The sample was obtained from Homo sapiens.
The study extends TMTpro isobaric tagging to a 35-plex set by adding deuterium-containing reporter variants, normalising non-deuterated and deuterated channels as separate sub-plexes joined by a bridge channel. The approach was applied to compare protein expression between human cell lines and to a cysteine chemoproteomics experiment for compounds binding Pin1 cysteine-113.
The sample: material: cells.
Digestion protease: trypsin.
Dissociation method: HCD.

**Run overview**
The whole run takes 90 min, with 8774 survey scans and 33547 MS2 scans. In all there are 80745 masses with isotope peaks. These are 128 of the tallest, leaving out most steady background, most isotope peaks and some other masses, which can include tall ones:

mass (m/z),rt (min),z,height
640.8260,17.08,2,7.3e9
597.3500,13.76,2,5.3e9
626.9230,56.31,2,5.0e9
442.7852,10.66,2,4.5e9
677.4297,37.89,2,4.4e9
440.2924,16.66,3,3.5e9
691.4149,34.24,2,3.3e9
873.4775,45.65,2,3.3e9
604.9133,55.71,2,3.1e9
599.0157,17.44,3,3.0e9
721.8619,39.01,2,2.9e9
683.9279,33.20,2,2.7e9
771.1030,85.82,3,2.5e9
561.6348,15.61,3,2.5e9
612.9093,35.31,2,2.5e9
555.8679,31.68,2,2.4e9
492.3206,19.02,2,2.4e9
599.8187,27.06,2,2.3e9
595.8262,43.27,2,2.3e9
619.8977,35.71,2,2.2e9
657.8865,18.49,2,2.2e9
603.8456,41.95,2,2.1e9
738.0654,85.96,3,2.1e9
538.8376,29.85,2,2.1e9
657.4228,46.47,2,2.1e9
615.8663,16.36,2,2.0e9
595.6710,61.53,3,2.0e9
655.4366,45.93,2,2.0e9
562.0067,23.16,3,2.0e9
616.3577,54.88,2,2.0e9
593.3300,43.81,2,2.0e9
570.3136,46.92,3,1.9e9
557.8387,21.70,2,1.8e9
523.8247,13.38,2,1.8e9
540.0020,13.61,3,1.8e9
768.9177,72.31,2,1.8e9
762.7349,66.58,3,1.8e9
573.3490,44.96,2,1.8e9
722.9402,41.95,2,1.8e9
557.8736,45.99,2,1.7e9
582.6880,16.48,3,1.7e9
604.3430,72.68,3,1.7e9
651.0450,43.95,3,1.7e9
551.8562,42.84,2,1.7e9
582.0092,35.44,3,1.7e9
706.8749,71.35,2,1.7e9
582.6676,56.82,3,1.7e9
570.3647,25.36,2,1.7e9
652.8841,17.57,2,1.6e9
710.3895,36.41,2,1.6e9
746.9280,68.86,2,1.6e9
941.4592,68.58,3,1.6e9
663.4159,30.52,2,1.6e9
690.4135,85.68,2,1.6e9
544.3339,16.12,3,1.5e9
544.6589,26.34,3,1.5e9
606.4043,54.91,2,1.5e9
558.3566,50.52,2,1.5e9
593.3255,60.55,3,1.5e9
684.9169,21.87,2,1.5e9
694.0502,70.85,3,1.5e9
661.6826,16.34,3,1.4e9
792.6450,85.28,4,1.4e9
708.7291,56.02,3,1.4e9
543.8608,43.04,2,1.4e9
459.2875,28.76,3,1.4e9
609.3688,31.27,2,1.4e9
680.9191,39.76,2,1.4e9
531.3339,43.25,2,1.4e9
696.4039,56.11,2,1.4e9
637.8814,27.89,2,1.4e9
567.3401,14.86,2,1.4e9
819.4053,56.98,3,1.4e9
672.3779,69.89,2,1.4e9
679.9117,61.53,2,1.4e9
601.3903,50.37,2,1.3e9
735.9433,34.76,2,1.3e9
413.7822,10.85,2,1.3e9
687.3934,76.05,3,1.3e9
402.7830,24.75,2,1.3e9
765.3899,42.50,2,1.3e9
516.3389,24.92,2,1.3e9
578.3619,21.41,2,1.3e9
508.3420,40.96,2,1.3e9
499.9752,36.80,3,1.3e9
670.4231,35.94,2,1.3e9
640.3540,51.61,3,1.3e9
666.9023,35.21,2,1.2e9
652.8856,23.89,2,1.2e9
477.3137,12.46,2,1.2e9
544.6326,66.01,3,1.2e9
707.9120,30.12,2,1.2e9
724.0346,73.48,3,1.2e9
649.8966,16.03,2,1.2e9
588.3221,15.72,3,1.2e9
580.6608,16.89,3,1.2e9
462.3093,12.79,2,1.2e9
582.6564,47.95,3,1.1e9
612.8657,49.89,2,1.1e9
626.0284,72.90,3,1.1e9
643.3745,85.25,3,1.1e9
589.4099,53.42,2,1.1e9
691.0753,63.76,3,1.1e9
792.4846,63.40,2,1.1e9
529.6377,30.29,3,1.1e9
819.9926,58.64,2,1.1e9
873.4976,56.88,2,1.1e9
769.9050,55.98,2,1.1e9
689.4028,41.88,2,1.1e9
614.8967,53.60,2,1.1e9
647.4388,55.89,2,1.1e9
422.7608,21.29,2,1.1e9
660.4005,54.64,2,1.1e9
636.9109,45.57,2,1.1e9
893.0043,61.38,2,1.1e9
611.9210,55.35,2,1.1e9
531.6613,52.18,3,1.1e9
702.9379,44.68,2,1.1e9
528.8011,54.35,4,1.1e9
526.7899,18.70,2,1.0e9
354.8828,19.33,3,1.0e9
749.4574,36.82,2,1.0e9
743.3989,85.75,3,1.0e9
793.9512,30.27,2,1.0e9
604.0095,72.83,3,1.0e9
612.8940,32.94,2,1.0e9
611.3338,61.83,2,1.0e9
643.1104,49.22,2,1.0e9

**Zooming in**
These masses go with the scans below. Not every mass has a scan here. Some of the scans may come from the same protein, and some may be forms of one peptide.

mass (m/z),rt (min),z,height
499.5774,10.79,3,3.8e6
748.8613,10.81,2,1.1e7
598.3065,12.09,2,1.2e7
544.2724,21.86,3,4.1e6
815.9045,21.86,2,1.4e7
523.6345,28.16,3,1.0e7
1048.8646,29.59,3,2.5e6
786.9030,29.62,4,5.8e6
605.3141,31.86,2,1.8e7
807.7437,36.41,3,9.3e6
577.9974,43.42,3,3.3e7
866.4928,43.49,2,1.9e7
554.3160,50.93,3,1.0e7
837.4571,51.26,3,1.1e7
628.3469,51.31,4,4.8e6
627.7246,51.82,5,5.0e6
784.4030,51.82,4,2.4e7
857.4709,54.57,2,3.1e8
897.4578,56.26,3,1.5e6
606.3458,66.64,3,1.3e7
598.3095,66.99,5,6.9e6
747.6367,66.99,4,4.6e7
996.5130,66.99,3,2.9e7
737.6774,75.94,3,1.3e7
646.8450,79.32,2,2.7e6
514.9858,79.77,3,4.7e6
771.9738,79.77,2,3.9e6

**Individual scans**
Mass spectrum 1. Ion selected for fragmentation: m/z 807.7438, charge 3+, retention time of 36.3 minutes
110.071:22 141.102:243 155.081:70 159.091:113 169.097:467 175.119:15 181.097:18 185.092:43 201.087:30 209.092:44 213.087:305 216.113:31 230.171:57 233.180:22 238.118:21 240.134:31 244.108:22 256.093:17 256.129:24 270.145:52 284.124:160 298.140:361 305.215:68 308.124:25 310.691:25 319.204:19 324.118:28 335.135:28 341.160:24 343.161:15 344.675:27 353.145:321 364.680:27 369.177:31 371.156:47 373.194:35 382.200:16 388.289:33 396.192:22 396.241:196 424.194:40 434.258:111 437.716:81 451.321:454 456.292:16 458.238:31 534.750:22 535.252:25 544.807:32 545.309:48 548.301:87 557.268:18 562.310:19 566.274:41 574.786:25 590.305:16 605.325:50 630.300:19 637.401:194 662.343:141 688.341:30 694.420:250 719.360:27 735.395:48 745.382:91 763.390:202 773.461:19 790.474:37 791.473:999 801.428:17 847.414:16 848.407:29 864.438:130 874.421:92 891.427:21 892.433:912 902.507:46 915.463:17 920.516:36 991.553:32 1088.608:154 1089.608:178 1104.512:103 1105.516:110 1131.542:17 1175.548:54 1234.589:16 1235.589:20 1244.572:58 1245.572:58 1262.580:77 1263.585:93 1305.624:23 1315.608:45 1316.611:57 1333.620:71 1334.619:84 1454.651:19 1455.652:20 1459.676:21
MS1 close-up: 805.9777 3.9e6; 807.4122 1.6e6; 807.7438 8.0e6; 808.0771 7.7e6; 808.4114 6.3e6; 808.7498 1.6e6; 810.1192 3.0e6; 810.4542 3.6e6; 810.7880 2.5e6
ID: (tmtpro)-ENGGTEPDASAPAEPGWK(tmtpro), probability 0.99
Protein: Zinc finger C3HC-type protein 1 (ZC3HC1, Q86WB0)
Peak annotations:
m/z 451.321: y(1)
m/z 637.401: y(2)
m/z 319.204: y(2)(2+)
m/z 694.420: y(3)
m/z 791.473: y(4)
m/z 396.241: y(4)(2+)
m/z 920.516: y(5)
m/z 991.553: y(6)
m/z 1088.608: y(7)
m/z 544.807: y(7)(2+)
m/z 434.258: b(1)
m/z 548.301: b(2)
m/z 605.325: b(3)
m/z 662.343: b(4)
m/z 763.390: b(5)
m/z 892.433: b(6)
m/z 1104.512: b(8)
m/z 1175.548: b(9)
m/z 1262.580: b(10)
m/z 1333.620: b(11)
m/z 310.691: y(2)-NH3(2+)
m/z 773.461: y(4)-H2O
m/z 902.507: y(5)-H2O
m/z 745.382: b(5)-H2O
m/z 874.421: b(6)-H2O
m/z 1244.572: b(10)-H2O
m/z 1315.608: b(11)-H2O
m/z 735.395: a(5)
m/z 864.438: a(6)
m/z 1234.589: a(10)
m/z 1305.624: a(11)
m/z 141.102: int. AP-CO
m/z 155.081: int. PG
m/z 169.097: int. AP
m/z 185.092: int. PD-CO
m/z 201.087: int. AE
m/z 213.087: int. PD
m/z 216.113: int. GW-CO
m/z 238.118: int. SAP-H2O
m/z 240.134: int. APA
m/z 244.108: int. GW
m/z 256.129: int. SAP
m/z 284.124: int. PDA
m/z 298.140: int. PAE
m/z 341.160: int. PGW
m/z 369.177: int. APAE
m/z 371.156: int. PDAS
m/z 159.091: imm W
m/z 305.215: whole tag
m/z 1089.608: y(7)+i
m/z 1105.516: b(8)+i
m/z 1235.589: a(10)+i
m/z 1245.572: b(10)-H2O+i
m/z 1263.585: b(10)+i
m/z 1316.611: b(11)-H2O+i
m/z 1334.619: b(11)+i

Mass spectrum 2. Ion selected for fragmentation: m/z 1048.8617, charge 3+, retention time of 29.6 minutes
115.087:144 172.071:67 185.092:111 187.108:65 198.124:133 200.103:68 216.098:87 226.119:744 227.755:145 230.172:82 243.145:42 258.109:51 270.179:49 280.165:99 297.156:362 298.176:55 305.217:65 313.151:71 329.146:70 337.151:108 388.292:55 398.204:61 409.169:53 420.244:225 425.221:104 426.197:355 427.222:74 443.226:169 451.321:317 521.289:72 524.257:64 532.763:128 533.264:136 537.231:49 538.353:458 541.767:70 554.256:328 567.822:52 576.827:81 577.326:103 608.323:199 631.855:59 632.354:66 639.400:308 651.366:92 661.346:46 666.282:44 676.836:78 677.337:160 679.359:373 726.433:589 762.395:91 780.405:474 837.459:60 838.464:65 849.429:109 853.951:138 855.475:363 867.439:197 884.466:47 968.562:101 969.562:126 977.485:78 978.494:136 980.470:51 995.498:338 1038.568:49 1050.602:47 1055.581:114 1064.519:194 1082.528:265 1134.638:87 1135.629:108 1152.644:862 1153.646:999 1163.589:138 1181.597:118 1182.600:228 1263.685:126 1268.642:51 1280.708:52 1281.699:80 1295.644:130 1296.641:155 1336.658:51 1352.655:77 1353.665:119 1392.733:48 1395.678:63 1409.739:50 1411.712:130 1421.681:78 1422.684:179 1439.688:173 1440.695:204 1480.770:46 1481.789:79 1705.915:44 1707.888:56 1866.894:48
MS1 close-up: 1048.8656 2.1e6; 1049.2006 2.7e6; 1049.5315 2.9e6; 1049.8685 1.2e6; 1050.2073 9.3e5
ID: (tmtpro)-DTSATSQSVNGSPQAEQPSLESTSK(tmtpro), probability 0.99
Protein: Zinc finger C3HC-type protein 1 (ZC3HC1, Q86WB0)
Peak annotations:
m/z 451.321: y(1)
m/z 538.353: y(2)
m/z 639.400: y(3)
m/z 726.433: y(4)
m/z 855.475: y(5)
m/z 968.562: y(6)
m/z 1055.581: y(7)
m/z 1152.644: y(8)
m/z 576.827: y(8)(2+)
m/z 1280.708: y(9)
m/z 1409.739: y(10)
m/z 1480.770: y(11)
m/z 420.244: b(1)
m/z 521.289: b(2)
m/z 608.323: b(3)
m/z 679.359: b(4)
m/z 780.405: b(5)
m/z 867.439: b(6)
m/z 995.498: b(7)
m/z 1082.528: b(8)
m/z 1181.597: b(9)
m/z 1295.644: b(10)
m/z 1352.655: b(11)
m/z 1439.688: b(12)
m/z 837.459: y(5)-H2O
m/z 1038.568: y(7)-NH3
m/z 1134.638: y(8)-H2O
m/z 1135.629: y(8)-NH3
m/z 567.822: y(8)-H2O(2+)
m/z 1263.685: y(9)-NH3
m/z 631.855: y(9)-H2O(2+)
m/z 1392.733: y(10)-NH3
m/z 661.346: b(4)-H2O
m/z 762.395: b(5)-H2O
m/z 849.429: b(6)-H2O
m/z 977.485: b(7)-H2O
m/z 1064.519: b(8)-H2O
m/z 1163.589: b(9)-H2O
m/z 1421.681: b(12)-H2O
m/z 1422.684: b(12)-NH3
m/z 651.366: a(4)
m/z 172.071: int. NG
m/z 185.092: int. SP
m/z 187.108: int. SV
m/z 198.124: int. PQ-CO
m/z 200.103: int. QA
m/z 216.098: int. SQ
m/z 226.119: int. PQ
m/z 258.109: int. EQ
m/z 280.165: int. PSL-H2O
m/z 297.156: int. PQA
m/z 298.176: int. PSL
m/z 313.151: int. SPQ
m/z 329.146: int. QAE
m/z 426.197: int. PQAE
m/z 427.222: int. PSLE
m/z 554.256: int. PQAEQ
m/z 305.217: whole tag
m/z 577.326: y(8)(2+)+i
m/z 632.354: y(9)-H2O(2+)+i
m/z 1153.646: y(8)+i
m/z 1296.641: b(10)+i
m/z 1353.665: b(11)+i
m/z 1440.695: b(12)+i

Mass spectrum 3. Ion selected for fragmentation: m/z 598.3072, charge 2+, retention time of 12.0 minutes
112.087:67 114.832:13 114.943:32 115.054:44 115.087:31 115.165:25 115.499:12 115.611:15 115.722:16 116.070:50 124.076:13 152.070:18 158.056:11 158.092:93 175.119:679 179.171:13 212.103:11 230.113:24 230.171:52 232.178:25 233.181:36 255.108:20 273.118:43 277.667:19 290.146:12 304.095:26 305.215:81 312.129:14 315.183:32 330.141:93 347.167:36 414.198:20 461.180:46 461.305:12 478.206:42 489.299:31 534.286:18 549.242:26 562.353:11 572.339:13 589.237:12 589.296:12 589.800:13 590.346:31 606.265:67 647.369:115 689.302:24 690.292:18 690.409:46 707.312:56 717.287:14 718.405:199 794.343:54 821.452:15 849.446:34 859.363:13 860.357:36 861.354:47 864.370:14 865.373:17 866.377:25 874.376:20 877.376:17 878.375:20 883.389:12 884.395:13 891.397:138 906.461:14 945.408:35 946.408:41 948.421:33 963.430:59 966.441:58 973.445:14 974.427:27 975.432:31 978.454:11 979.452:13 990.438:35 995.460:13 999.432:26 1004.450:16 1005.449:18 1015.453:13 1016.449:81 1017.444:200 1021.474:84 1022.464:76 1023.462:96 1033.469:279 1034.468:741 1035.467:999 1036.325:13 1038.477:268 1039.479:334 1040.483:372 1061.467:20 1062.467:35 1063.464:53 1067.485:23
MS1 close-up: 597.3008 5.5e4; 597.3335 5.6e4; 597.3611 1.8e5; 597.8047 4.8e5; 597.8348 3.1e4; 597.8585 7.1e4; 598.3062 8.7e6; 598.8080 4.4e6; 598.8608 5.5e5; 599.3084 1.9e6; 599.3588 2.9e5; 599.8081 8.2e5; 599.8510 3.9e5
ID: (tmtpro)-PSTGAMGDR, probability 0.99
Protein: ATP-dependent RNA helicase DDX42 (DDX42, Q86XP3)
Peak annotations:
m/z 175.119: y(1)
m/z 290.146: y(2)
m/z 347.167: y(3)
m/z 478.206: y(4)
m/z 549.242: y(5)
m/z 606.265: y(6)
m/z 707.312: y(7)
m/z 794.343: y(8)
m/z 489.299: b(2)
m/z 590.346: b(3)
m/z 647.369: b(4)
m/z 718.405: b(5)
m/z 849.446: b(6)
m/z 906.461: b(7)
m/z 158.092: y(1)-NH3
m/z 273.118: y(2)-NH3
m/z 330.141: y(3)-NH3
m/z 461.180: y(4)-NH3
m/z 589.237: y(6)-NH3
m/z 689.302: y(7)-H2O
m/z 690.292: y(7)-NH3
m/z 572.339: b(3)-H2O
m/z 461.305: a(2)
m/z 562.353: a(3)
m/z 690.409: a(5)
m/z 821.452: a(6)
m/z 589.296: precursor-H2O(2+)
m/z 212.103: int. TGA-H2O
m/z 230.113: int. TGA
m/z 304.095: int. MGD
m/z 112.087: imm R-NH3
m/z 305.215: whole tag
m/z 589.800: precursor-H2O(2+)+i

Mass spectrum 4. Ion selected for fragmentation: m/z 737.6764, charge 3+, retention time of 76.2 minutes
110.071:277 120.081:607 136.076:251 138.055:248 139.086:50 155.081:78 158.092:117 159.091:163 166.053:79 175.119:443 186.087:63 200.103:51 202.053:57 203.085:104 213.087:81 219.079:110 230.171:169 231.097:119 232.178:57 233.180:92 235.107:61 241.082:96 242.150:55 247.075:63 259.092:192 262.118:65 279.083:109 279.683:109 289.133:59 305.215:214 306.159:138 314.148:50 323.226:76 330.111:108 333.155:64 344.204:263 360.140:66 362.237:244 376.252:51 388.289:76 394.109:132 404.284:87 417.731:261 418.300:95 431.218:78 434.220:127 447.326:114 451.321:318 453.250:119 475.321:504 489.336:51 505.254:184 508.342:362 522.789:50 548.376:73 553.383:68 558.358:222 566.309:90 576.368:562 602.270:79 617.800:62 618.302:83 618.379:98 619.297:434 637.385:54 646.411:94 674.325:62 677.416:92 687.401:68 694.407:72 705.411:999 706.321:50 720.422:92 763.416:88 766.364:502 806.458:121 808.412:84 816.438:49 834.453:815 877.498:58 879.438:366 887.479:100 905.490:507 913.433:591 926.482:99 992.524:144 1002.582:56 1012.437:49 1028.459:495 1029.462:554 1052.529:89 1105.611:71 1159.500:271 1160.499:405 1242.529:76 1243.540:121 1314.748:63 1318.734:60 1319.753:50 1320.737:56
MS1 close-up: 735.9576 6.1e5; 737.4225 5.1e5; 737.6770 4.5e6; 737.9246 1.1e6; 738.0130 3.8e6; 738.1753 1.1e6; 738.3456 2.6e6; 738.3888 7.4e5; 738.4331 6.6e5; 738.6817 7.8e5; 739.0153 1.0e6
ID: (tmtpro)-GITEEAM(ox)MDFFNAQMR, probability 0.98
Protein: Splicing factor U2AF 65 kDa subunit (U2AF2, P26368)
Peak annotations:
m/z 175.119: y(1)
m/z 306.159: y(2)
m/z 434.220: y(3)
m/z 505.254: y(4)
m/z 619.297: y(5)
m/z 766.364: y(6)
m/z 913.433: y(7)
m/z 1028.459: y(8)
m/z 1159.500: y(9)
m/z 362.237: b(1)
m/z 475.321: b(2)
m/z 576.368: b(3)
m/z 705.411: b(4)
m/z 834.453: b(5)
m/z 905.490: b(6)
m/z 1052.529: b(7)
m/z 158.092: y(1)-NH3
m/z 289.133: y(2)-NH3
m/z 602.270: y(5)-NH3
m/z 558.358: b(3)-H2O
m/z 687.401: b(4)-H2O
m/z 816.438: b(5)-H2O
m/z 887.479: b(6)-H2O
m/z 447.326: a(2)
m/z 548.376: a(3)
m/z 677.416: a(4)
m/z 806.458: a(5)
m/z 877.498: a(6)
m/z 186.087: int. NA
m/z 200.103: int. AQ
m/z 213.087: int. TE-H2O
m/z 219.079: int. AM(ox)
m/z 231.097: int. TE
m/z 241.082: int. EE-H2O
m/z 247.075: int. MD
m/z 259.092: int. EE
m/z 262.118: int. FN
m/z 279.083: int. M(ox)M
m/z 314.148: int. NAQ
m/z 333.155: int. FNA
m/z 360.140: int. TEE
m/z 394.109: int. M(ox)MD
m/z 120.081: imm F
m/z 305.215: whole tag
m/z 1029.462: y(8)+i

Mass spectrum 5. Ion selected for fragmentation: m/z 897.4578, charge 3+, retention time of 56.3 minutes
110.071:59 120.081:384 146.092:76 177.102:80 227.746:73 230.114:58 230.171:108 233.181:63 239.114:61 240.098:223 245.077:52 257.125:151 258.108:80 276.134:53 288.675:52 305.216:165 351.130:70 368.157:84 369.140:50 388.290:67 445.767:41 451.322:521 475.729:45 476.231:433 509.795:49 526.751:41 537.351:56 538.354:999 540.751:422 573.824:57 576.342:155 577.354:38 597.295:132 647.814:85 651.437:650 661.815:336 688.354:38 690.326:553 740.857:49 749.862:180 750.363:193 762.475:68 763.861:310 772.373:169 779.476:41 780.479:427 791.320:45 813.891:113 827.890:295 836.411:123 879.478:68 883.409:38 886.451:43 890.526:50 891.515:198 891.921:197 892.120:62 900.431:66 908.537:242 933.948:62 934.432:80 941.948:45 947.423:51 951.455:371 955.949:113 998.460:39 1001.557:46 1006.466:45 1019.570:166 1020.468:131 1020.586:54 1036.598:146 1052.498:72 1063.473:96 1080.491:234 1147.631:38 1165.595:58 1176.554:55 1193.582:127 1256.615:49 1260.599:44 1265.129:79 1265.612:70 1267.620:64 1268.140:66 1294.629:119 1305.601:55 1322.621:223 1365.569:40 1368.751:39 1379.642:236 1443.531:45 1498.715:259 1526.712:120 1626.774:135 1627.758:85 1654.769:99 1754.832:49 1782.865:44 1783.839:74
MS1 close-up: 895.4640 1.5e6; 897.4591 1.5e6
ID: (tmtpro)-RDEMDELEGFQQQELSK(tmtpro), probability 0.99
Protein: Golgin subfamily A member 1 (GOLGA1, Q92805)
Peak annotations:
m/z 451.322: y(1)
m/z 538.354: y(2)
m/z 651.437: y(3)
m/z 780.479: y(4)
m/z 908.537: y(5)
m/z 1036.598: y(6)
m/z 1368.751: y(9)
m/z 576.342: b(2)
m/z 288.675: b(2)(2+)
m/z 951.455: b(5)
m/z 476.231: b(5)(2+)
m/z 1080.491: b(6)
m/z 540.751: b(6)(2+)
m/z 1193.582: b(7)
m/z 597.295: b(7)(2+)
m/z 1322.621: b(8)
m/z 661.815: b(8)(2+)
m/z 1379.642: b(9)
m/z 690.326: b(9)(2+)
m/z 1526.712: b(10)
m/z 763.861: b(10)(2+)
m/z 1654.769: b(11)
m/z 827.890: b(11)(2+)
m/z 891.921: b(12)(2+)
m/z 955.949: b(13)(2+)
m/z 1020.468: b(14)(2+)
m/z 762.475: y(4)-H2O
m/z 890.526: y(5)-H2O
m/z 891.515: y(5)-NH3
m/z 445.767: y(5)-H2O(2+)
m/z 1019.570: y(6)-NH3
m/z 509.795: y(6)-H2O(2+)
m/z 1147.631: y(7)-NH3
m/z 573.824: y(7)-H2O(2+)
m/z 688.354: b(3)-NH3
m/z 934.432: b(5)-NH3
m/z 1063.473: b(6)-NH3
m/z 1176.554: b(7)-NH3
m/z 1305.601: b(8)-NH3
m/z 883.409: b(12)-NH3(2+)
m/z 1052.498: a(6)
m/z 1294.629: a(8)
m/z 1498.715: a(10)
m/z 1626.774: a(11)
m/z 230.114: int. QE-CO
m/z 240.098: int. QE-H2O
m/z 245.077: int. DE
m/z 257.125: int. QQ
m/z 258.108: int. QE
m/z 276.134: int. FQ
m/z 120.081: imm F
m/z 305.216: whole tag

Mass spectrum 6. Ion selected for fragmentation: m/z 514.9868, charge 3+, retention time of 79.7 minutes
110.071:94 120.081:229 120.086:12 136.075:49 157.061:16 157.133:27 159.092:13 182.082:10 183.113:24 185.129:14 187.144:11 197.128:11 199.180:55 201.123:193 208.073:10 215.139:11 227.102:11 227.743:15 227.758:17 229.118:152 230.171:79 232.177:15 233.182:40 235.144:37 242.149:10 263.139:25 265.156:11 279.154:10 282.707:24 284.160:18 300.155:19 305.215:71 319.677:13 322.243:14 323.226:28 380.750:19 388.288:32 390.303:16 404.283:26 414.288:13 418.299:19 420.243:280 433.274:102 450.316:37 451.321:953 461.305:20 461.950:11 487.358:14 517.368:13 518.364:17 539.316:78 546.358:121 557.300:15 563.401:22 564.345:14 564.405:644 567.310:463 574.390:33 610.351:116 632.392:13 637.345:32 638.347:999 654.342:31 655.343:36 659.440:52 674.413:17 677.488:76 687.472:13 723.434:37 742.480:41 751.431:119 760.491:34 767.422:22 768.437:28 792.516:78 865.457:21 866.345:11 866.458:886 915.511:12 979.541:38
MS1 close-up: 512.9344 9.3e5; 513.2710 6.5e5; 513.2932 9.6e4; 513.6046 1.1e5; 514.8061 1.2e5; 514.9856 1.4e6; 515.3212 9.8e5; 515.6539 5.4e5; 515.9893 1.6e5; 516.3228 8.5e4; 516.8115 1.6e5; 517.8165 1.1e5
ID: (tmtpro)-DFAIDIIK(tmtpro), probability 0.99
Protein: Inorganic pyrophosphatase (PPA1, Q15181)
Peak annotations:
m/z 451.321: y(1)
m/z 564.405: y(2)
m/z 282.707: y(2)(2+)
m/z 677.488: y(3)
m/z 792.516: y(4)
m/z 420.243: b(1)
m/z 567.310: b(2)
m/z 638.347: b(3)
m/z 751.431: b(4)
m/z 866.458: b(5)
m/z 979.541: b(6)
m/z 539.316: a(2)
m/z 610.351: a(3)
m/z 723.434: a(4)
m/z 157.133: int. AI-CO
m/z 185.129: int. AI
m/z 201.123: int. ID-CO
m/z 229.118: int. ID
m/z 300.155: int. AID
m/z 120.081: imm F
m/z 305.215: whole tag

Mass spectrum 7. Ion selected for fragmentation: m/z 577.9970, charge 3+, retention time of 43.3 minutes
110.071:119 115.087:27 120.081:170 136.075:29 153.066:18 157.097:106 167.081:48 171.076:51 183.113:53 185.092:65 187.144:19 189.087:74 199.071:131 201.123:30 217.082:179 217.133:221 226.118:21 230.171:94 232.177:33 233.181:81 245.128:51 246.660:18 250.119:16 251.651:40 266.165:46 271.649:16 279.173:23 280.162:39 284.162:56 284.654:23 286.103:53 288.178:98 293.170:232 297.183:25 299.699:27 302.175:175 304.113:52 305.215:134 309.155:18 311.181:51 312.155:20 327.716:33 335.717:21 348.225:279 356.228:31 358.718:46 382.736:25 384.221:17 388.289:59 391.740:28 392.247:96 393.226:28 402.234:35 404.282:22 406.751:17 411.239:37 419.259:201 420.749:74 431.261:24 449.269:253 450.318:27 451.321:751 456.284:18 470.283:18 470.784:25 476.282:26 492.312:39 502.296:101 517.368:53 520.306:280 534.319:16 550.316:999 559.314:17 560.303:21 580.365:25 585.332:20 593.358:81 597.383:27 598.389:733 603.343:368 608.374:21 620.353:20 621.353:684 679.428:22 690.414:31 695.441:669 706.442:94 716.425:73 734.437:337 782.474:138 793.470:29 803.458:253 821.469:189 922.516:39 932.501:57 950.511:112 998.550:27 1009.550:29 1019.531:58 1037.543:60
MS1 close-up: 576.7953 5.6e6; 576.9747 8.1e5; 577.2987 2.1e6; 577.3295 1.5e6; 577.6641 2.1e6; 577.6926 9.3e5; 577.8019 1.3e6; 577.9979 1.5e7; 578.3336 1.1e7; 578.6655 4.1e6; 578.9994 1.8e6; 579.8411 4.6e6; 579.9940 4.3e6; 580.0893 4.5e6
ID: (tmtpro)-NTTLSESPFK(tmtpro), probability 0.99
Protein: Inorganic pyrophosphatase (PPA1, Q15181)
Peak annotations:
m/z 451.321: y(1)
m/z 598.389: y(2)
m/z 299.699: y(2)(2+)
m/z 695.441: y(3)
m/z 348.225: y(3)(2+)
m/z 782.474: y(4)
m/z 391.740: y(4)(2+)
m/z 998.550: y(6)
m/z 419.259: b(1)
m/z 520.306: b(2)
m/z 621.353: b(3)
m/z 734.437: b(4)
m/z 821.469: b(5)
m/z 950.511: b(6)
m/z 1037.543: b(7)
m/z 382.736: y(4)-H2O(2+)
m/z 502.296: b(2)-H2O
m/z 603.343: b(3)-H2O
m/z 716.425: b(4)-H2O
m/z 803.458: b(5)-H2O
m/z 932.501: b(6)-H2O
m/z 1019.531: b(7)-H2O
m/z 492.312: a(2)
m/z 593.358: a(3)
m/z 706.442: a(4)
m/z 793.470: a(5)
m/z 922.516: a(6)
m/z 1009.550: a(7)
m/z 157.097: int. SP-CO
m/z 167.081: int. SP-H2O
m/z 183.113: int. LS-H2O
m/z 185.092: int. SP
m/z 189.087: int. SE-CO
m/z 199.071: int. SE-H2O
m/z 201.123: int. LS
m/z 217.082: int. SE
m/z 217.133: int. PF-CO
m/z 245.128: int. PF
m/z 286.103: int. SES-H2O
m/z 304.113: int. SES
m/z 120.081: imm F
m/z 305.215: whole tag

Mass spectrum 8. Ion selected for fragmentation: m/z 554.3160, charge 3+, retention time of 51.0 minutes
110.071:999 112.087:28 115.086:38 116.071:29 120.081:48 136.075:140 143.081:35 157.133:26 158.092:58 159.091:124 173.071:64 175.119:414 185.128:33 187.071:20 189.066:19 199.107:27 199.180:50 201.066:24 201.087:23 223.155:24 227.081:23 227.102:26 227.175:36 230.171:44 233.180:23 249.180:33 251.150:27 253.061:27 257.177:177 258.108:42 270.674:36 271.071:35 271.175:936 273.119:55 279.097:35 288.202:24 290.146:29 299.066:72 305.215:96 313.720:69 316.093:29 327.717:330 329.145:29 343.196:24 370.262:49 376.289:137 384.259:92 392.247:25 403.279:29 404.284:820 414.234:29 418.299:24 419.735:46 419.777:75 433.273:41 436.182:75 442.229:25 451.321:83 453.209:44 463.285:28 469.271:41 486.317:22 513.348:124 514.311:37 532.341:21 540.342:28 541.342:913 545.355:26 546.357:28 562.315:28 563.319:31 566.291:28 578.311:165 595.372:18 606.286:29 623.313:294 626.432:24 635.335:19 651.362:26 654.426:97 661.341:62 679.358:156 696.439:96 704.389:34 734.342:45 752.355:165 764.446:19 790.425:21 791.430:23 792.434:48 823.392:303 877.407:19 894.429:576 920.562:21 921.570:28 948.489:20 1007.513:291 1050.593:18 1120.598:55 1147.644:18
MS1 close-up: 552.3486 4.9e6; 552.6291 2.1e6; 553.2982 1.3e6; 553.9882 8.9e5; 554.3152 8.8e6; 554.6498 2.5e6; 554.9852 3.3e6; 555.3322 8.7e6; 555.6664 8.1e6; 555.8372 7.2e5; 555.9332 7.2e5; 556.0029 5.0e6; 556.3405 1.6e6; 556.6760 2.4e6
ID: (tmtpro)-VHLLAAEGLYDR, probability 0.99
Protein: C2 calcium-dependent domain-containing protein 4C (C2CD4C, Q8TF44)
Peak annotations:
m/z 175.119: y(1)
m/z 290.146: y(2)
m/z 453.209: y(3)
m/z 566.291: y(4)
m/z 623.313: y(5)
m/z 752.355: y(6)
m/z 823.392: y(7)
m/z 894.429: y(8)
m/z 1007.513: y(9)
m/z 1120.598: y(10)
m/z 404.284: b(1)
m/z 541.342: b(2)
m/z 271.175: b(2)(2+)
m/z 654.426: b(3)
m/z 327.717: b(3)(2+)
m/z 384.259: b(4)(2+)
m/z 419.777: b(5)(2+)
m/z 158.092: y(1)-NH3
m/z 273.119: y(2)-NH3
m/z 436.182: y(3)-NH3
m/z 606.286: y(5)-NH3
m/z 734.342: y(6)-H2O
m/z 877.407: y(8)-NH3
m/z 376.289: a(1)
m/z 513.348: a(2)
m/z 626.432: a(3)
m/z 115.086: int. AA-CO
m/z 143.081: int. AA
m/z 157.133: int. LA-CO
m/z 185.128: int. LA
m/z 187.071: int. EG
m/z 199.180: int. LL-CO
m/z 201.087: int. AE
m/z 223.155: int. HL-CO
m/z 227.175: int. LL
m/z 251.150: int. HL
m/z 258.108: int. AEG
m/z 279.097: int. YD
m/z 329.145: int. AAEG
m/z 110.071: imm H
m/z 112.087: imm R-NH3
m/z 136.075: imm Y
m/z 305.215: whole tag

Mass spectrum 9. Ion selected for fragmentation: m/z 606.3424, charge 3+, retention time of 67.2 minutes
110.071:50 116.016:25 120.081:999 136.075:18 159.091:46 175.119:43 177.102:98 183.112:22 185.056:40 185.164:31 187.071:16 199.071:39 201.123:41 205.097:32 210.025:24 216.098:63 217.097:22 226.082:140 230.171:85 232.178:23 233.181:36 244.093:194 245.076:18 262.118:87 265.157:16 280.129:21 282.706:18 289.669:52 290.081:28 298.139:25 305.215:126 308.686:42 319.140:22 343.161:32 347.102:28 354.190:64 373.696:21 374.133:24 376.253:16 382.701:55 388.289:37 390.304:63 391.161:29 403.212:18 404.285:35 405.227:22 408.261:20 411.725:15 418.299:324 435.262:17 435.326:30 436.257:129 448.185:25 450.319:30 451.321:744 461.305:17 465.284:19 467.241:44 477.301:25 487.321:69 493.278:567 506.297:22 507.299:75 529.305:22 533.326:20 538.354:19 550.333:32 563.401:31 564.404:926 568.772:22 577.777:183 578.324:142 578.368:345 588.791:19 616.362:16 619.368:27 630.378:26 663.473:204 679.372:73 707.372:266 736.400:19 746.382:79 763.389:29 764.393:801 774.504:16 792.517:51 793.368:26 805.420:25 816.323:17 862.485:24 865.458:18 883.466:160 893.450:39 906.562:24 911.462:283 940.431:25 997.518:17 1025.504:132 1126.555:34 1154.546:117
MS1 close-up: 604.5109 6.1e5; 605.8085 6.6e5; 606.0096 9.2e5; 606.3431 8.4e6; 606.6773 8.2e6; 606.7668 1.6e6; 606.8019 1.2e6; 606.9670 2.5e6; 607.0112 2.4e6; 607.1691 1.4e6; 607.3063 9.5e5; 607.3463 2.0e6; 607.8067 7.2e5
ID: (tmtpro)-LC(cam)EGFNEVLK(tmtpro), probability 0.99
Protein: Coiled-coil-helix-coiled-coil-helix domain-containing protein 2 (CHCHD2, Q9Y6H1)
Peak annotations:
m/z 451.321: y(1)
m/z 564.404: y(2)
m/z 282.706: y(2)(2+)
m/z 663.473: y(3)
m/z 792.517: y(4)
m/z 906.562: y(5)
m/z 418.299: b(1)
m/z 578.324: b(2)
m/z 707.372: b(3)
m/z 764.393: b(4)
m/z 911.462: b(5)
m/z 1025.504: b(6)
m/z 1154.546: b(7)
m/z 774.504: y(4)-H2O
m/z 746.382: b(4)-H2O
m/z 893.450: b(5)-H2O
m/z 390.304: a(1)
m/z 550.333: a(2)
m/z 679.372: a(3)
m/z 736.400: a(4)
m/z 883.466: a(5)
m/z 1126.555: a(7)
m/z 177.102: int. GF-CO
m/z 187.071: int. EG
m/z 205.097: int. GF
m/z 216.098: int. NE-CO
m/z 226.082: int. NE-H2O
m/z 244.093: int. NE
m/z 262.118: int. FN
m/z 290.081: int. C(cam)E
m/z 319.140: int. GFN
m/z 343.161: int. NEV
m/z 347.102: int. C(cam)EG
m/z 391.161: int. FNE
m/z 448.185: int. EGFN
m/z 120.081: imm F
m/z 305.215: whole tag

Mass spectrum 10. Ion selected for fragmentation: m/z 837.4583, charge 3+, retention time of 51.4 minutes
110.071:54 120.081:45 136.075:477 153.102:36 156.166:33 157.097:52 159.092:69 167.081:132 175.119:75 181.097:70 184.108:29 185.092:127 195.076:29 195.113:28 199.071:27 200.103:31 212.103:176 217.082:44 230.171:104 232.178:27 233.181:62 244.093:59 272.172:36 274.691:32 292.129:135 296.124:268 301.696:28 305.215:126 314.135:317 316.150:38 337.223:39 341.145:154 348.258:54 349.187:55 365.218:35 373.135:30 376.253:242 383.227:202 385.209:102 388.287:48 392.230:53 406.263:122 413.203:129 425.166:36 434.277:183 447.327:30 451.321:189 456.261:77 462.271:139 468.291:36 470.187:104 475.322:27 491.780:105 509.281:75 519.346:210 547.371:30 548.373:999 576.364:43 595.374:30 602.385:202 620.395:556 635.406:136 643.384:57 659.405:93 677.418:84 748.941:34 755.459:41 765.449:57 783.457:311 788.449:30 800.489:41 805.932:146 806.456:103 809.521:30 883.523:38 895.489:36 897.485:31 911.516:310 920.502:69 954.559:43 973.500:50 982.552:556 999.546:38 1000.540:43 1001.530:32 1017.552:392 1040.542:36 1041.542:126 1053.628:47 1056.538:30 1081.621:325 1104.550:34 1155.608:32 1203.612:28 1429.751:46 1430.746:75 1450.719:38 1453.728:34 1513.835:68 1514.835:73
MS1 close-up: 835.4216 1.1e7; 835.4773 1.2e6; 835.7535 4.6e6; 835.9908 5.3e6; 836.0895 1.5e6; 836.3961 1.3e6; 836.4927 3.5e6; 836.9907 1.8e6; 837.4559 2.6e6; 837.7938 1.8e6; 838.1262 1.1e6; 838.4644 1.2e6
ID: (tmtpro)-TITYQAVPSEVPNEEPK(tmtpro), probability 0.99
Protein: Eukaryotic translation initiation factor 2A (EIF2A, Q9BY44)
Peak annotations:
m/z 451.321: y(1)
m/z 548.373: y(2)
m/z 274.691: y(2)(2+)
m/z 677.418: y(3)
m/z 806.456: y(4)
m/z 920.502: y(5)
m/z 1017.552: y(6)
m/z 509.281: y(6)(2+)
m/z 1429.751: y(10)
m/z 406.263: b(1)
m/z 519.346: b(2)
m/z 620.395: b(3)
m/z 783.457: b(4)
m/z 911.516: b(5)
m/z 982.552: b(6)
m/z 1081.621: b(7)
m/z 659.405: y(3)-H2O
m/z 788.449: y(4)-H2O
m/z 999.546: y(6)-H2O
m/z 602.385: b(3)-H2O
m/z 765.449: b(4)-H2O
m/z 755.459: a(4)
m/z 883.523: a(5)
m/z 954.559: a(6)
m/z 1053.628: a(7)
m/z 157.097: int. PS-CO
m/z 167.081: int. PS-H2O
m/z 184.108: int. PN-CO
m/z 185.092: int. PS
m/z 199.071: int. SE-H2O
m/z 200.103: int. QA
m/z 212.103: int. PN
m/z 217.082: int. SE
m/z 244.093: int. NE
m/z 292.129: int. YQ
m/z 296.124: int. PSE-H2O
m/z 314.135: int. PSE
m/z 316.150: int. SEV
m/z 341.145: int. PNE
m/z 373.135: int. NEE
m/z 413.203: int. VPSE
m/z 470.187: int. PNEE
m/z 136.075: imm Y
m/z 305.215: whole tag
m/z 1430.746: y(10)+i

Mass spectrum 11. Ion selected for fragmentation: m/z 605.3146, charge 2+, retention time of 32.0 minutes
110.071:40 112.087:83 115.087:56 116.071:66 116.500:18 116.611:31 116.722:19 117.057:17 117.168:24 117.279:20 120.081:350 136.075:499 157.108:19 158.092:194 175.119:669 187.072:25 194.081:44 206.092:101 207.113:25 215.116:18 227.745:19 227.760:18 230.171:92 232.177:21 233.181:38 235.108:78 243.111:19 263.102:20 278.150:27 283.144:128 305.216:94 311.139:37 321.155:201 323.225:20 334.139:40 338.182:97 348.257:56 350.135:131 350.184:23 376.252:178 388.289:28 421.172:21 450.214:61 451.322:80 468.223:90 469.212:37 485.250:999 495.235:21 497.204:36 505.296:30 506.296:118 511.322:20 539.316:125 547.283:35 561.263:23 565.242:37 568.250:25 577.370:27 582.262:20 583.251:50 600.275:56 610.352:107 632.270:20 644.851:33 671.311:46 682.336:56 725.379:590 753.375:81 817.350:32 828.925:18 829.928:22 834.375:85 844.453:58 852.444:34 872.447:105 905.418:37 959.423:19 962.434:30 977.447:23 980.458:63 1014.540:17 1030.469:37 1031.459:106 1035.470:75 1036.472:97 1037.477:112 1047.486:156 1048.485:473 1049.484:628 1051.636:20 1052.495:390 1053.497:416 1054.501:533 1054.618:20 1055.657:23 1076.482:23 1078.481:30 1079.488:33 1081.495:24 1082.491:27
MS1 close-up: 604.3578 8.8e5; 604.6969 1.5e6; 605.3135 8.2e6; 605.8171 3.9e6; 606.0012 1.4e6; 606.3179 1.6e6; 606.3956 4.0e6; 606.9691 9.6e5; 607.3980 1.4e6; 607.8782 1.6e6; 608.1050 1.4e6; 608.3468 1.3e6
ID: (tmtpro)-AYADFYR, probability 0.99
Protein: Cytochrome c oxidase subunit 6C (COX6C, P09669)
Peak annotations:
m/z 175.119: y(1)
m/z 338.182: y(2)
m/z 485.250: y(3)
m/z 600.275: y(4)
m/z 671.311: y(5)
m/z 834.375: y(6)
m/z 376.252: b(1)
m/z 539.316: b(2)
m/z 610.352: b(3)
m/z 725.379: b(4)
m/z 872.447: b(5)
m/z 157.108: y(1)-H2O
m/z 158.092: y(1)-NH3
m/z 321.155: y(2)-NH3
m/z 468.223: y(3)-NH3
m/z 582.262: y(4)-H2O
m/z 583.251: y(4)-NH3
m/z 817.350: y(6)-NH3
m/z 348.257: a(1)
m/z 511.322: a(2)
m/z 844.453: a(5)
m/z 187.072: int. AD
m/z 207.113: int. YA-CO
m/z 235.108: int. YA
m/z 263.102: int. DF
m/z 283.144: int. FY-CO
m/z 311.139: int. FY
m/z 334.139: int. ADF
m/z 350.135: int. YAD
m/z 497.204: int. YADF
m/z 112.087: imm R-NH3
m/z 120.081: imm F
m/z 136.075: imm Y
m/z 305.216: whole tag

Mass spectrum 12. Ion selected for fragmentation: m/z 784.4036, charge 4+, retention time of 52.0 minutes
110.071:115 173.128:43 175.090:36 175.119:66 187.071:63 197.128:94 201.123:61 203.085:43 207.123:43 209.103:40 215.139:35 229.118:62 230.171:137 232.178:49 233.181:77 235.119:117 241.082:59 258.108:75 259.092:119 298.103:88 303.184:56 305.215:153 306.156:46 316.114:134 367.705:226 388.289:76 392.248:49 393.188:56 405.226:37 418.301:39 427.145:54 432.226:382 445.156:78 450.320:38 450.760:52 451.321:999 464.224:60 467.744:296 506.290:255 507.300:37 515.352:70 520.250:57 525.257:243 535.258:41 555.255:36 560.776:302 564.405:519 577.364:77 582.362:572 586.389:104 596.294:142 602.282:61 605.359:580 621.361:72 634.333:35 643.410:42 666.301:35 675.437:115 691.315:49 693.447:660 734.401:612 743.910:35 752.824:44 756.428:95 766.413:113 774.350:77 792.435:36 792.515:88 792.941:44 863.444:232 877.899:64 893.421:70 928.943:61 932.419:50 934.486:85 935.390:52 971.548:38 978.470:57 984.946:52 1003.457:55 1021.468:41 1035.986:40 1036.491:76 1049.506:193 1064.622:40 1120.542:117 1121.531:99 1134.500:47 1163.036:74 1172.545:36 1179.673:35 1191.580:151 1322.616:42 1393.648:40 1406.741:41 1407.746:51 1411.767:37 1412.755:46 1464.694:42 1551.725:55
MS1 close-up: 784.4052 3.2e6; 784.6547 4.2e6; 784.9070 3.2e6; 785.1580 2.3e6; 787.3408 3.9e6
ID: (tmtpro)-SNVEEADAAMAASPHAVDGNTVELK(tmtpro), probability 0.99
Protein: Heterogeneous nuclear ribonucleoprotein A0 (HNRNPA0, Q13151)
Peak annotations:
m/z 451.321: y(1)
m/z 564.405: y(2)
m/z 693.447: y(3)
m/z 792.515: y(4)
m/z 1064.622: y(7)
m/z 743.910: y(11)(2+)
m/z 792.435: y(12)(2+)
m/z 392.248: b(1)
m/z 506.290: b(2)
m/z 605.359: b(3)
m/z 734.401: b(4)
m/z 863.444: b(5)
m/z 934.486: b(6)
m/z 1049.506: b(7)
m/z 1120.542: b(8)
m/z 1191.580: b(9)
m/z 1322.616: b(10)
m/z 1393.648: b(11)
m/z 1464.694: b(12)
m/z 1551.725: b(13)
m/z 893.421: b(15)(2+)
m/z 928.943: b(16)(2+)
m/z 978.470: b(17)(2+)
m/z 1035.986: b(18)(2+)
m/z 1121.531: b(20)(2+)
m/z 675.437: y(3)-H2O
m/z 1163.036: b(21)-H2O(2+)
m/z 577.364: a(3)
m/z 173.128: int. TV-CO
m/z 175.090: int. AM-CO
m/z 187.071: int. AD
m/z 201.123: int. TV
m/z 203.085: int. AM
m/z 207.123: int. PH-CO
m/z 209.103: int. HA
m/z 229.118: int. VE
m/z 235.119: int. PH
m/z 241.082: int. EE-H2O
m/z 258.108: int. ADA
m/z 259.092: int. EE
m/z 298.103: int. EAD-H2O
m/z 306.156: int. PHA
m/z 316.114: int. EAD
m/z 393.188: int. ASPH
m/z 405.226: int. PHAV
m/z 445.156: int. EEAD
m/z 520.250: int. PHAVD
m/z 110.071: imm H
m/z 305.215: whole tag
m/z 792.941: y(12)(2+)+i
m/z 1036.491: b(18)(2+)+i

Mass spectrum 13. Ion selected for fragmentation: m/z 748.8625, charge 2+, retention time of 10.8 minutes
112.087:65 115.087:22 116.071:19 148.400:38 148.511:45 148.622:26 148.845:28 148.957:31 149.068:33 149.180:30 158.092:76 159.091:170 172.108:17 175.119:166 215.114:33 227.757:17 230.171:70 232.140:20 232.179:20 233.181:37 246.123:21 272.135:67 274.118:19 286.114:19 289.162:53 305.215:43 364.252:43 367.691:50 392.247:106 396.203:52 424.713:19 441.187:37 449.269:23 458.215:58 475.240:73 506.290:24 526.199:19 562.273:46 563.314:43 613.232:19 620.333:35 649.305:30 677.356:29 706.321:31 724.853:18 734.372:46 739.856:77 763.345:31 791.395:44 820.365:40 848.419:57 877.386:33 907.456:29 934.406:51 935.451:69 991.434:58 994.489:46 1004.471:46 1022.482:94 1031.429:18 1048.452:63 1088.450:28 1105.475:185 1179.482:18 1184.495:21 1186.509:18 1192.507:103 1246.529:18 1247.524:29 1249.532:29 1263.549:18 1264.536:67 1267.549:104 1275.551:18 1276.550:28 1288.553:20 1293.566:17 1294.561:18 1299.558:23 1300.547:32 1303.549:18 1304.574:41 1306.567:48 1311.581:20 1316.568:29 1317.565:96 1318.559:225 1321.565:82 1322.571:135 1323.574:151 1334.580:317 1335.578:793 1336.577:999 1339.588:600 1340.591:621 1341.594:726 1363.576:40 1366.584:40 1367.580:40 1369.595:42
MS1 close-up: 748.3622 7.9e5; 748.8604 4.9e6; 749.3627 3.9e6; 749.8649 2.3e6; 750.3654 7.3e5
ID: (tmtpro)-SGGGGGGGGSSWGGR, probability 0.99
Protein: Heterogeneous nuclear ribonucleoprotein A0 (HNRNPA0, Q13151)
Peak annotations:
m/z 175.119: y(1)
m/z 232.140: y(2)
m/z 289.162: y(3)
m/z 475.240: y(4)
m/z 562.273: y(5)
m/z 649.305: y(6)
m/z 706.321: y(7)
m/z 763.345: y(8)
m/z 820.365: y(9)
m/z 877.386: y(10)
m/z 934.406: y(11)
m/z 991.434: y(12)
m/z 1048.452: y(13)
m/z 1105.475: y(14)
m/z 392.247: b(1)
m/z 449.269: b(2)
m/z 506.290: b(3)
m/z 563.314: b(4)
m/z 620.333: b(5)
m/z 677.356: b(6)
m/z 734.372: b(7)
m/z 791.395: b(8)
m/z 848.419: b(9)
m/z 935.451: b(10)
m/z 1022.482: b(11)
m/z 158.092: y(1)-NH3
m/z 215.114: y(2)-NH3
m/z 272.135: y(3)-NH3
m/z 458.215: y(4)-NH3
m/z 1031.429: y(13)-NH3
m/z 1088.450: y(14)-NH3
m/z 1004.471: b(11)-H2O
m/z 364.252: a(1)
m/z 907.456: a(10)
m/z 994.489: a(11)
m/z 739.856: precursor-H2O(2+)
m/z 112.087: imm R-NH3
m/z 159.091: imm W
m/z 305.215: whole tag

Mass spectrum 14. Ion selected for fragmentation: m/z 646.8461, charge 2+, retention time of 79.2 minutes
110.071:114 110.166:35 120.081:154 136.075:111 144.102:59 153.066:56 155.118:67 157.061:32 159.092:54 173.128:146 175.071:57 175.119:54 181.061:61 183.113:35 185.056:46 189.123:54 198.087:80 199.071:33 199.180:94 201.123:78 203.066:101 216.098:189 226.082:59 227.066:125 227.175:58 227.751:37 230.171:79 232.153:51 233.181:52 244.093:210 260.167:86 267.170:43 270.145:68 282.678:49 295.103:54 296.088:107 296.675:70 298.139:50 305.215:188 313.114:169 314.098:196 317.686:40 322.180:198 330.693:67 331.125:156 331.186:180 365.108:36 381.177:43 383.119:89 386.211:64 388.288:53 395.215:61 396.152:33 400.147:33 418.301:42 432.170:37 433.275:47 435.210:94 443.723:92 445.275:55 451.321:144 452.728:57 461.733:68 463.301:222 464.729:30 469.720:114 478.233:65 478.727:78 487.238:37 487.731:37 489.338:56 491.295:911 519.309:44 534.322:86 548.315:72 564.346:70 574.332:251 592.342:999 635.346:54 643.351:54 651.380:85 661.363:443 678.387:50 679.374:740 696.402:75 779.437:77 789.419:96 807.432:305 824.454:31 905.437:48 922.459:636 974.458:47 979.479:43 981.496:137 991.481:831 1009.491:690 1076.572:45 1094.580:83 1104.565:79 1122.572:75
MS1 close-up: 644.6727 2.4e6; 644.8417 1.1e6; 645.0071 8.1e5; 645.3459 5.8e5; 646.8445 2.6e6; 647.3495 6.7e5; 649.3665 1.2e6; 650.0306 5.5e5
ID: no reliable match

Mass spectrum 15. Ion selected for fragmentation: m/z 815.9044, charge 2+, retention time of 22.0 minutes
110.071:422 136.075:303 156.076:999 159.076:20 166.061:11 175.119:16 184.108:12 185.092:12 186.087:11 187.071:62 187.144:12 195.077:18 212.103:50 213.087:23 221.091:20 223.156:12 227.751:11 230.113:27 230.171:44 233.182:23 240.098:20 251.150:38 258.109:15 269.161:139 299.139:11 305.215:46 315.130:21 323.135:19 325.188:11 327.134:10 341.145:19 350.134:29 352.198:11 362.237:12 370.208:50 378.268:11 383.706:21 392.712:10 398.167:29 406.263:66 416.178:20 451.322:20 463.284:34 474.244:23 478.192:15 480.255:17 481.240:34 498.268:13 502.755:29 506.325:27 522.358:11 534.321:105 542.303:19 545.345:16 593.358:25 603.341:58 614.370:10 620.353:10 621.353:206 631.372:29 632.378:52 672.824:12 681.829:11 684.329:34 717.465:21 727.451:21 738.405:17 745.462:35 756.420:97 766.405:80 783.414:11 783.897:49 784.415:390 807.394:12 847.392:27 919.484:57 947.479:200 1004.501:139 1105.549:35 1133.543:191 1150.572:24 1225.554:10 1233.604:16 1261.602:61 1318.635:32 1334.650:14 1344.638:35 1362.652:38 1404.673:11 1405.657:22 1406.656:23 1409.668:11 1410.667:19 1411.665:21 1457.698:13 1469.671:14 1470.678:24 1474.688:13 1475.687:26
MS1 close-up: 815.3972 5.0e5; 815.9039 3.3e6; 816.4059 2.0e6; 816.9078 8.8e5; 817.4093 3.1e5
ID: (tmtpro)-TGASYYGEQTLH, probability 0.99
Protein: Eukaryotic translation initiation factor 2A (EIF2A, Q9BY44)
Peak annotations:
m/z 156.076: y(1)
m/z 269.161: y(2)
m/z 370.208: y(3)
m/z 498.268: y(4)
m/z 684.329: y(6)
m/z 847.392: y(7)
m/z 1225.554: y(11)
m/z 406.263: b(1)
m/z 463.284: b(2)
m/z 534.321: b(3)
m/z 621.353: b(4)
m/z 784.415: b(5)
m/z 947.479: b(6)
m/z 1004.501: b(7)
m/z 1133.543: b(8)
m/z 1261.602: b(9)
m/z 1362.652: b(10)
m/z 251.150: y(2)-H2O
m/z 352.198: y(3)-H2O
m/z 480.255: y(4)-H2O
m/z 481.240: y(4)-NH3
m/z 603.341: b(4)-H2O
m/z 766.405: b(5)-H2O
m/z 1344.638: b(10)-H2O
m/z 378.268: a(1)
m/z 506.325: a(3)
m/z 593.358: a(4)
m/z 756.420: a(5)
m/z 919.484: a(6)
m/z 1105.549: a(8)
m/z 1233.604: a(9)
m/z 1334.650: a(10)
m/z 807.394: precursor-NH3(2+)
m/z 159.076: int. AS
m/z 187.071: int. GE
m/z 212.103: int. QT-H2O
m/z 221.091: int. YG
m/z 230.113: int. QT
m/z 240.098: int. EQ-H2O
m/z 258.109: int. EQ
m/z 299.139: int. YY-CO
m/z 315.130: int. GEQ
m/z 327.134: int. YY
m/z 350.134: int. YGE
m/z 416.178: int. GEQT
m/z 478.192: int. YGEQ
m/z 110.071: imm H
m/z 136.075: imm Y
m/z 305.215: whole tag

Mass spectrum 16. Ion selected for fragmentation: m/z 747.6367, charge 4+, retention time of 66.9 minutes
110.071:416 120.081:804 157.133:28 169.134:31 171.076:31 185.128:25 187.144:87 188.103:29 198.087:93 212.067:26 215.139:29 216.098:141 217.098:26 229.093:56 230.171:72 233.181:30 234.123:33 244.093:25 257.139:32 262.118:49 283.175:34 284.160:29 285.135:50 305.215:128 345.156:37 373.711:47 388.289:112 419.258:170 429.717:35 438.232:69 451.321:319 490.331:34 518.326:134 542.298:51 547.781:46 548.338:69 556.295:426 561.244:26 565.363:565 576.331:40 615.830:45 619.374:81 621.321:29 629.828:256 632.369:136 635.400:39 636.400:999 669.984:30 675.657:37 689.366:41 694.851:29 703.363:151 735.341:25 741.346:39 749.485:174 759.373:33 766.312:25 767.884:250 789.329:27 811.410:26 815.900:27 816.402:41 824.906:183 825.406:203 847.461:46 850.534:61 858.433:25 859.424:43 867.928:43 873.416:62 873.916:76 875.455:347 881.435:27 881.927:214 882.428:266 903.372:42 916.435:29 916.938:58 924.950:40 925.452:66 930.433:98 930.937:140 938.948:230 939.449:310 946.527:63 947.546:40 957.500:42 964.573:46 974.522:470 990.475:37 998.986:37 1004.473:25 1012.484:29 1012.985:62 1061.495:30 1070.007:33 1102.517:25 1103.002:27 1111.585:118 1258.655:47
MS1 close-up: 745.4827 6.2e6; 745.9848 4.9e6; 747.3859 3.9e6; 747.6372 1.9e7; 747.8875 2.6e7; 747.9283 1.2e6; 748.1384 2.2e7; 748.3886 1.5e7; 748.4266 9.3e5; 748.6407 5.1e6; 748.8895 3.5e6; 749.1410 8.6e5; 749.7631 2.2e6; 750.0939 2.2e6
ID: (tmtpro)-NVNNEVHFFENNNFNTIANK(tmtpro), probability 0.99
Protein: Eukaryotic translation initiation factor 2A (EIF2A, Q9BY44)
Peak annotations:
m/z 451.321: y(1)
m/z 565.363: y(2)
m/z 636.400: y(3)
m/z 749.485: y(4)
m/z 850.534: y(5)
m/z 964.573: y(6)
m/z 419.258: b(1)
m/z 518.326: b(2)
m/z 632.369: b(3)
m/z 875.455: b(5)
m/z 974.522: b(6)
m/z 1111.585: b(7)
m/z 556.295: b(7)(2+)
m/z 1258.655: b(8)
m/z 629.828: b(8)(2+)
m/z 703.363: b(9)(2+)
m/z 767.884: b(10)(2+)
m/z 824.906: b(11)(2+)
m/z 881.927: b(12)(2+)
m/z 938.948: b(13)(2+)
m/z 1012.484: b(14)(2+)
m/z 548.338: y(2)-NH3
m/z 619.374: y(3)-NH3
m/z 947.546: y(6)-NH3
m/z 858.433: b(5)-NH3
m/z 957.500: b(6)-NH3
m/z 547.781: b(7)-NH3(2+)
m/z 621.321: b(8)-NH3(2+)
m/z 694.851: b(9)-NH3(2+)
m/z 759.373: b(10)-NH3(2+)
m/z 815.900: b(11)-H2O(2+)
m/z 873.416: b(12)-NH3(2+)
m/z 930.433: b(13)-NH3(2+)
m/z 490.331: a(2)
m/z 847.461: a(5)
m/z 946.527: a(6)
m/z 157.133: int. IA-CO
m/z 185.128: int. IA
m/z 187.144: int. TI-CO
m/z 188.103: int. NT-CO
m/z 198.087: int. NT-H2O
m/z 215.139: int. TI
m/z 216.098: int. NT
m/z 229.093: int. NN
m/z 234.123: int. NF-CO
m/z 244.093: int. NE
m/z 257.139: int. HF-CO
m/z 262.118: int. NF
m/z 285.135: int. HF
m/z 561.244: int. HFFE
m/z 110.071: imm H
m/z 120.081: imm F
m/z 305.215: whole tag
m/z 816.402: b(11)-H2O(2+)+i
m/z 825.406: b(11)(2+)+i
m/z 873.916: b(12)-NH3(2+)+i
m/z 882.428: b(12)(2+)+i
m/z 930.937: b(13)-NH3(2+)+i
m/z 939.449: b(13)(2+)+i
m/z 1012.985: b(14)(2+)+i

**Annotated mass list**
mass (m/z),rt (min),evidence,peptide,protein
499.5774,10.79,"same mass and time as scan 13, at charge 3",(tmtpro)-SGGGGGGGGSSWGGR,HNRNPA0
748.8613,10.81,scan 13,(tmtpro)-SGGGGGGGGSSWGGR,HNRNPA0
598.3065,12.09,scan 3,(tmtpro)-PSTGAMGDR,DDX42
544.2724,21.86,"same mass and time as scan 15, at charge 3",(tmtpro)-TGASYYGEQTLH,EIF2A
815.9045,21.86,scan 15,(tmtpro)-TGASYYGEQTLH,EIF2A
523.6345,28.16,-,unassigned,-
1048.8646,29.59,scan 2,(tmtpro)-DTSATSQSVNGSPQAEQPSLESTSK(tmtpro),ZC3HC1
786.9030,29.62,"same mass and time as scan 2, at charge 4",(tmtpro)-DTSATSQSVNGSPQAEQPSLESTSK(tmtpro),ZC3HC1
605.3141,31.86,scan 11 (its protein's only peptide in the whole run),(tmtpro)-AYADFYR,COX6C (rests on one peptide)
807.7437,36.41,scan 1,(tmtpro)-ENGGTEPDASAPAEPGWK(tmtpro),ZC3HC1
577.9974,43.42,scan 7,(tmtpro)-NTTLSESPFK(tmtpro),PPA1
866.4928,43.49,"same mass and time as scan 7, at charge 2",(tmtpro)-NTTLSESPFK(tmtpro),PPA1
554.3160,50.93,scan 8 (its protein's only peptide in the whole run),(tmtpro)-VHLLAAEGLYDR,C2CD4C (rests on one peptide)
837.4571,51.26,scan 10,(tmtpro)-TITYQAVPSEVPNEEPK(tmtpro),EIF2A
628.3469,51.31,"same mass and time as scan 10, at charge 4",(tmtpro)-TITYQAVPSEVPNEEPK(tmtpro),EIF2A
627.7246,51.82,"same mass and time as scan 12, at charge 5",(tmtpro)-SNVEEADAAMAASPHAVDGNTVELK(tmtpro),HNRNPA0
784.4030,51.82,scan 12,(tmtpro)-SNVEEADAAMAASPHAVDGNTVELK(tmtpro),HNRNPA0
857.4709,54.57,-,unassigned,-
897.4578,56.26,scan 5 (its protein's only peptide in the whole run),(tmtpro)-RDEMDELEGFQQQELSK(tmtpro),GOLGA1 (rests on one peptide)
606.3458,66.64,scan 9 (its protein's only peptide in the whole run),(tmtpro)-LC(cam)EGFNEVLK(tmtpro),CHCHD2 (rests on one peptide)
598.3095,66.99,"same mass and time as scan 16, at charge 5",(tmtpro)-NVNNEVHFFENNNFNTIANK(tmtpro),EIF2A
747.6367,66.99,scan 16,(tmtpro)-NVNNEVHFFENNNFNTIANK(tmtpro),EIF2A
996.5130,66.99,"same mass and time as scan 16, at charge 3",(tmtpro)-NVNNEVHFFENNNFNTIANK(tmtpro),EIF2A
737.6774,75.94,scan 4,(tmtpro)-GITEEAM(ox)MDFFNAQMR,U2AF2
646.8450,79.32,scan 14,unassigned,-
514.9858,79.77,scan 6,(tmtpro)-DFAIDIIK(tmtpro),PPA1
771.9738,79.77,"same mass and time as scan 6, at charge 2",(tmtpro)-DFAIDIIK(tmtpro),PPA1

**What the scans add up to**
- Scans 1 and 2: 2 peptides of Zinc finger C3HC-type protein 1 (ZC3HC1, Q86WB0). These scans cover residues 51-75 and 442-459 of its 502 residues.
- Scans 6 and 7: 2 peptides of Inorganic pyrophosphatase (PPA1, Q15181). These scans cover residues 214-221 and 244-253 of its 289 residues.
- Scans 10, 15 and 16: 3 peptides of Eukaryotic translation initiation factor 2A (EIF2A, Q9BY44). These scans cover residues 145-164, 246-257 and 425-441 of its 585 residues.
- Scans 12 and 13: 2 peptides of Heterogeneous nuclear ribonucleoprotein A0 (HNRNPA0, Q13151). These scans cover residues 56-80 and 270-284 of its 305 residues.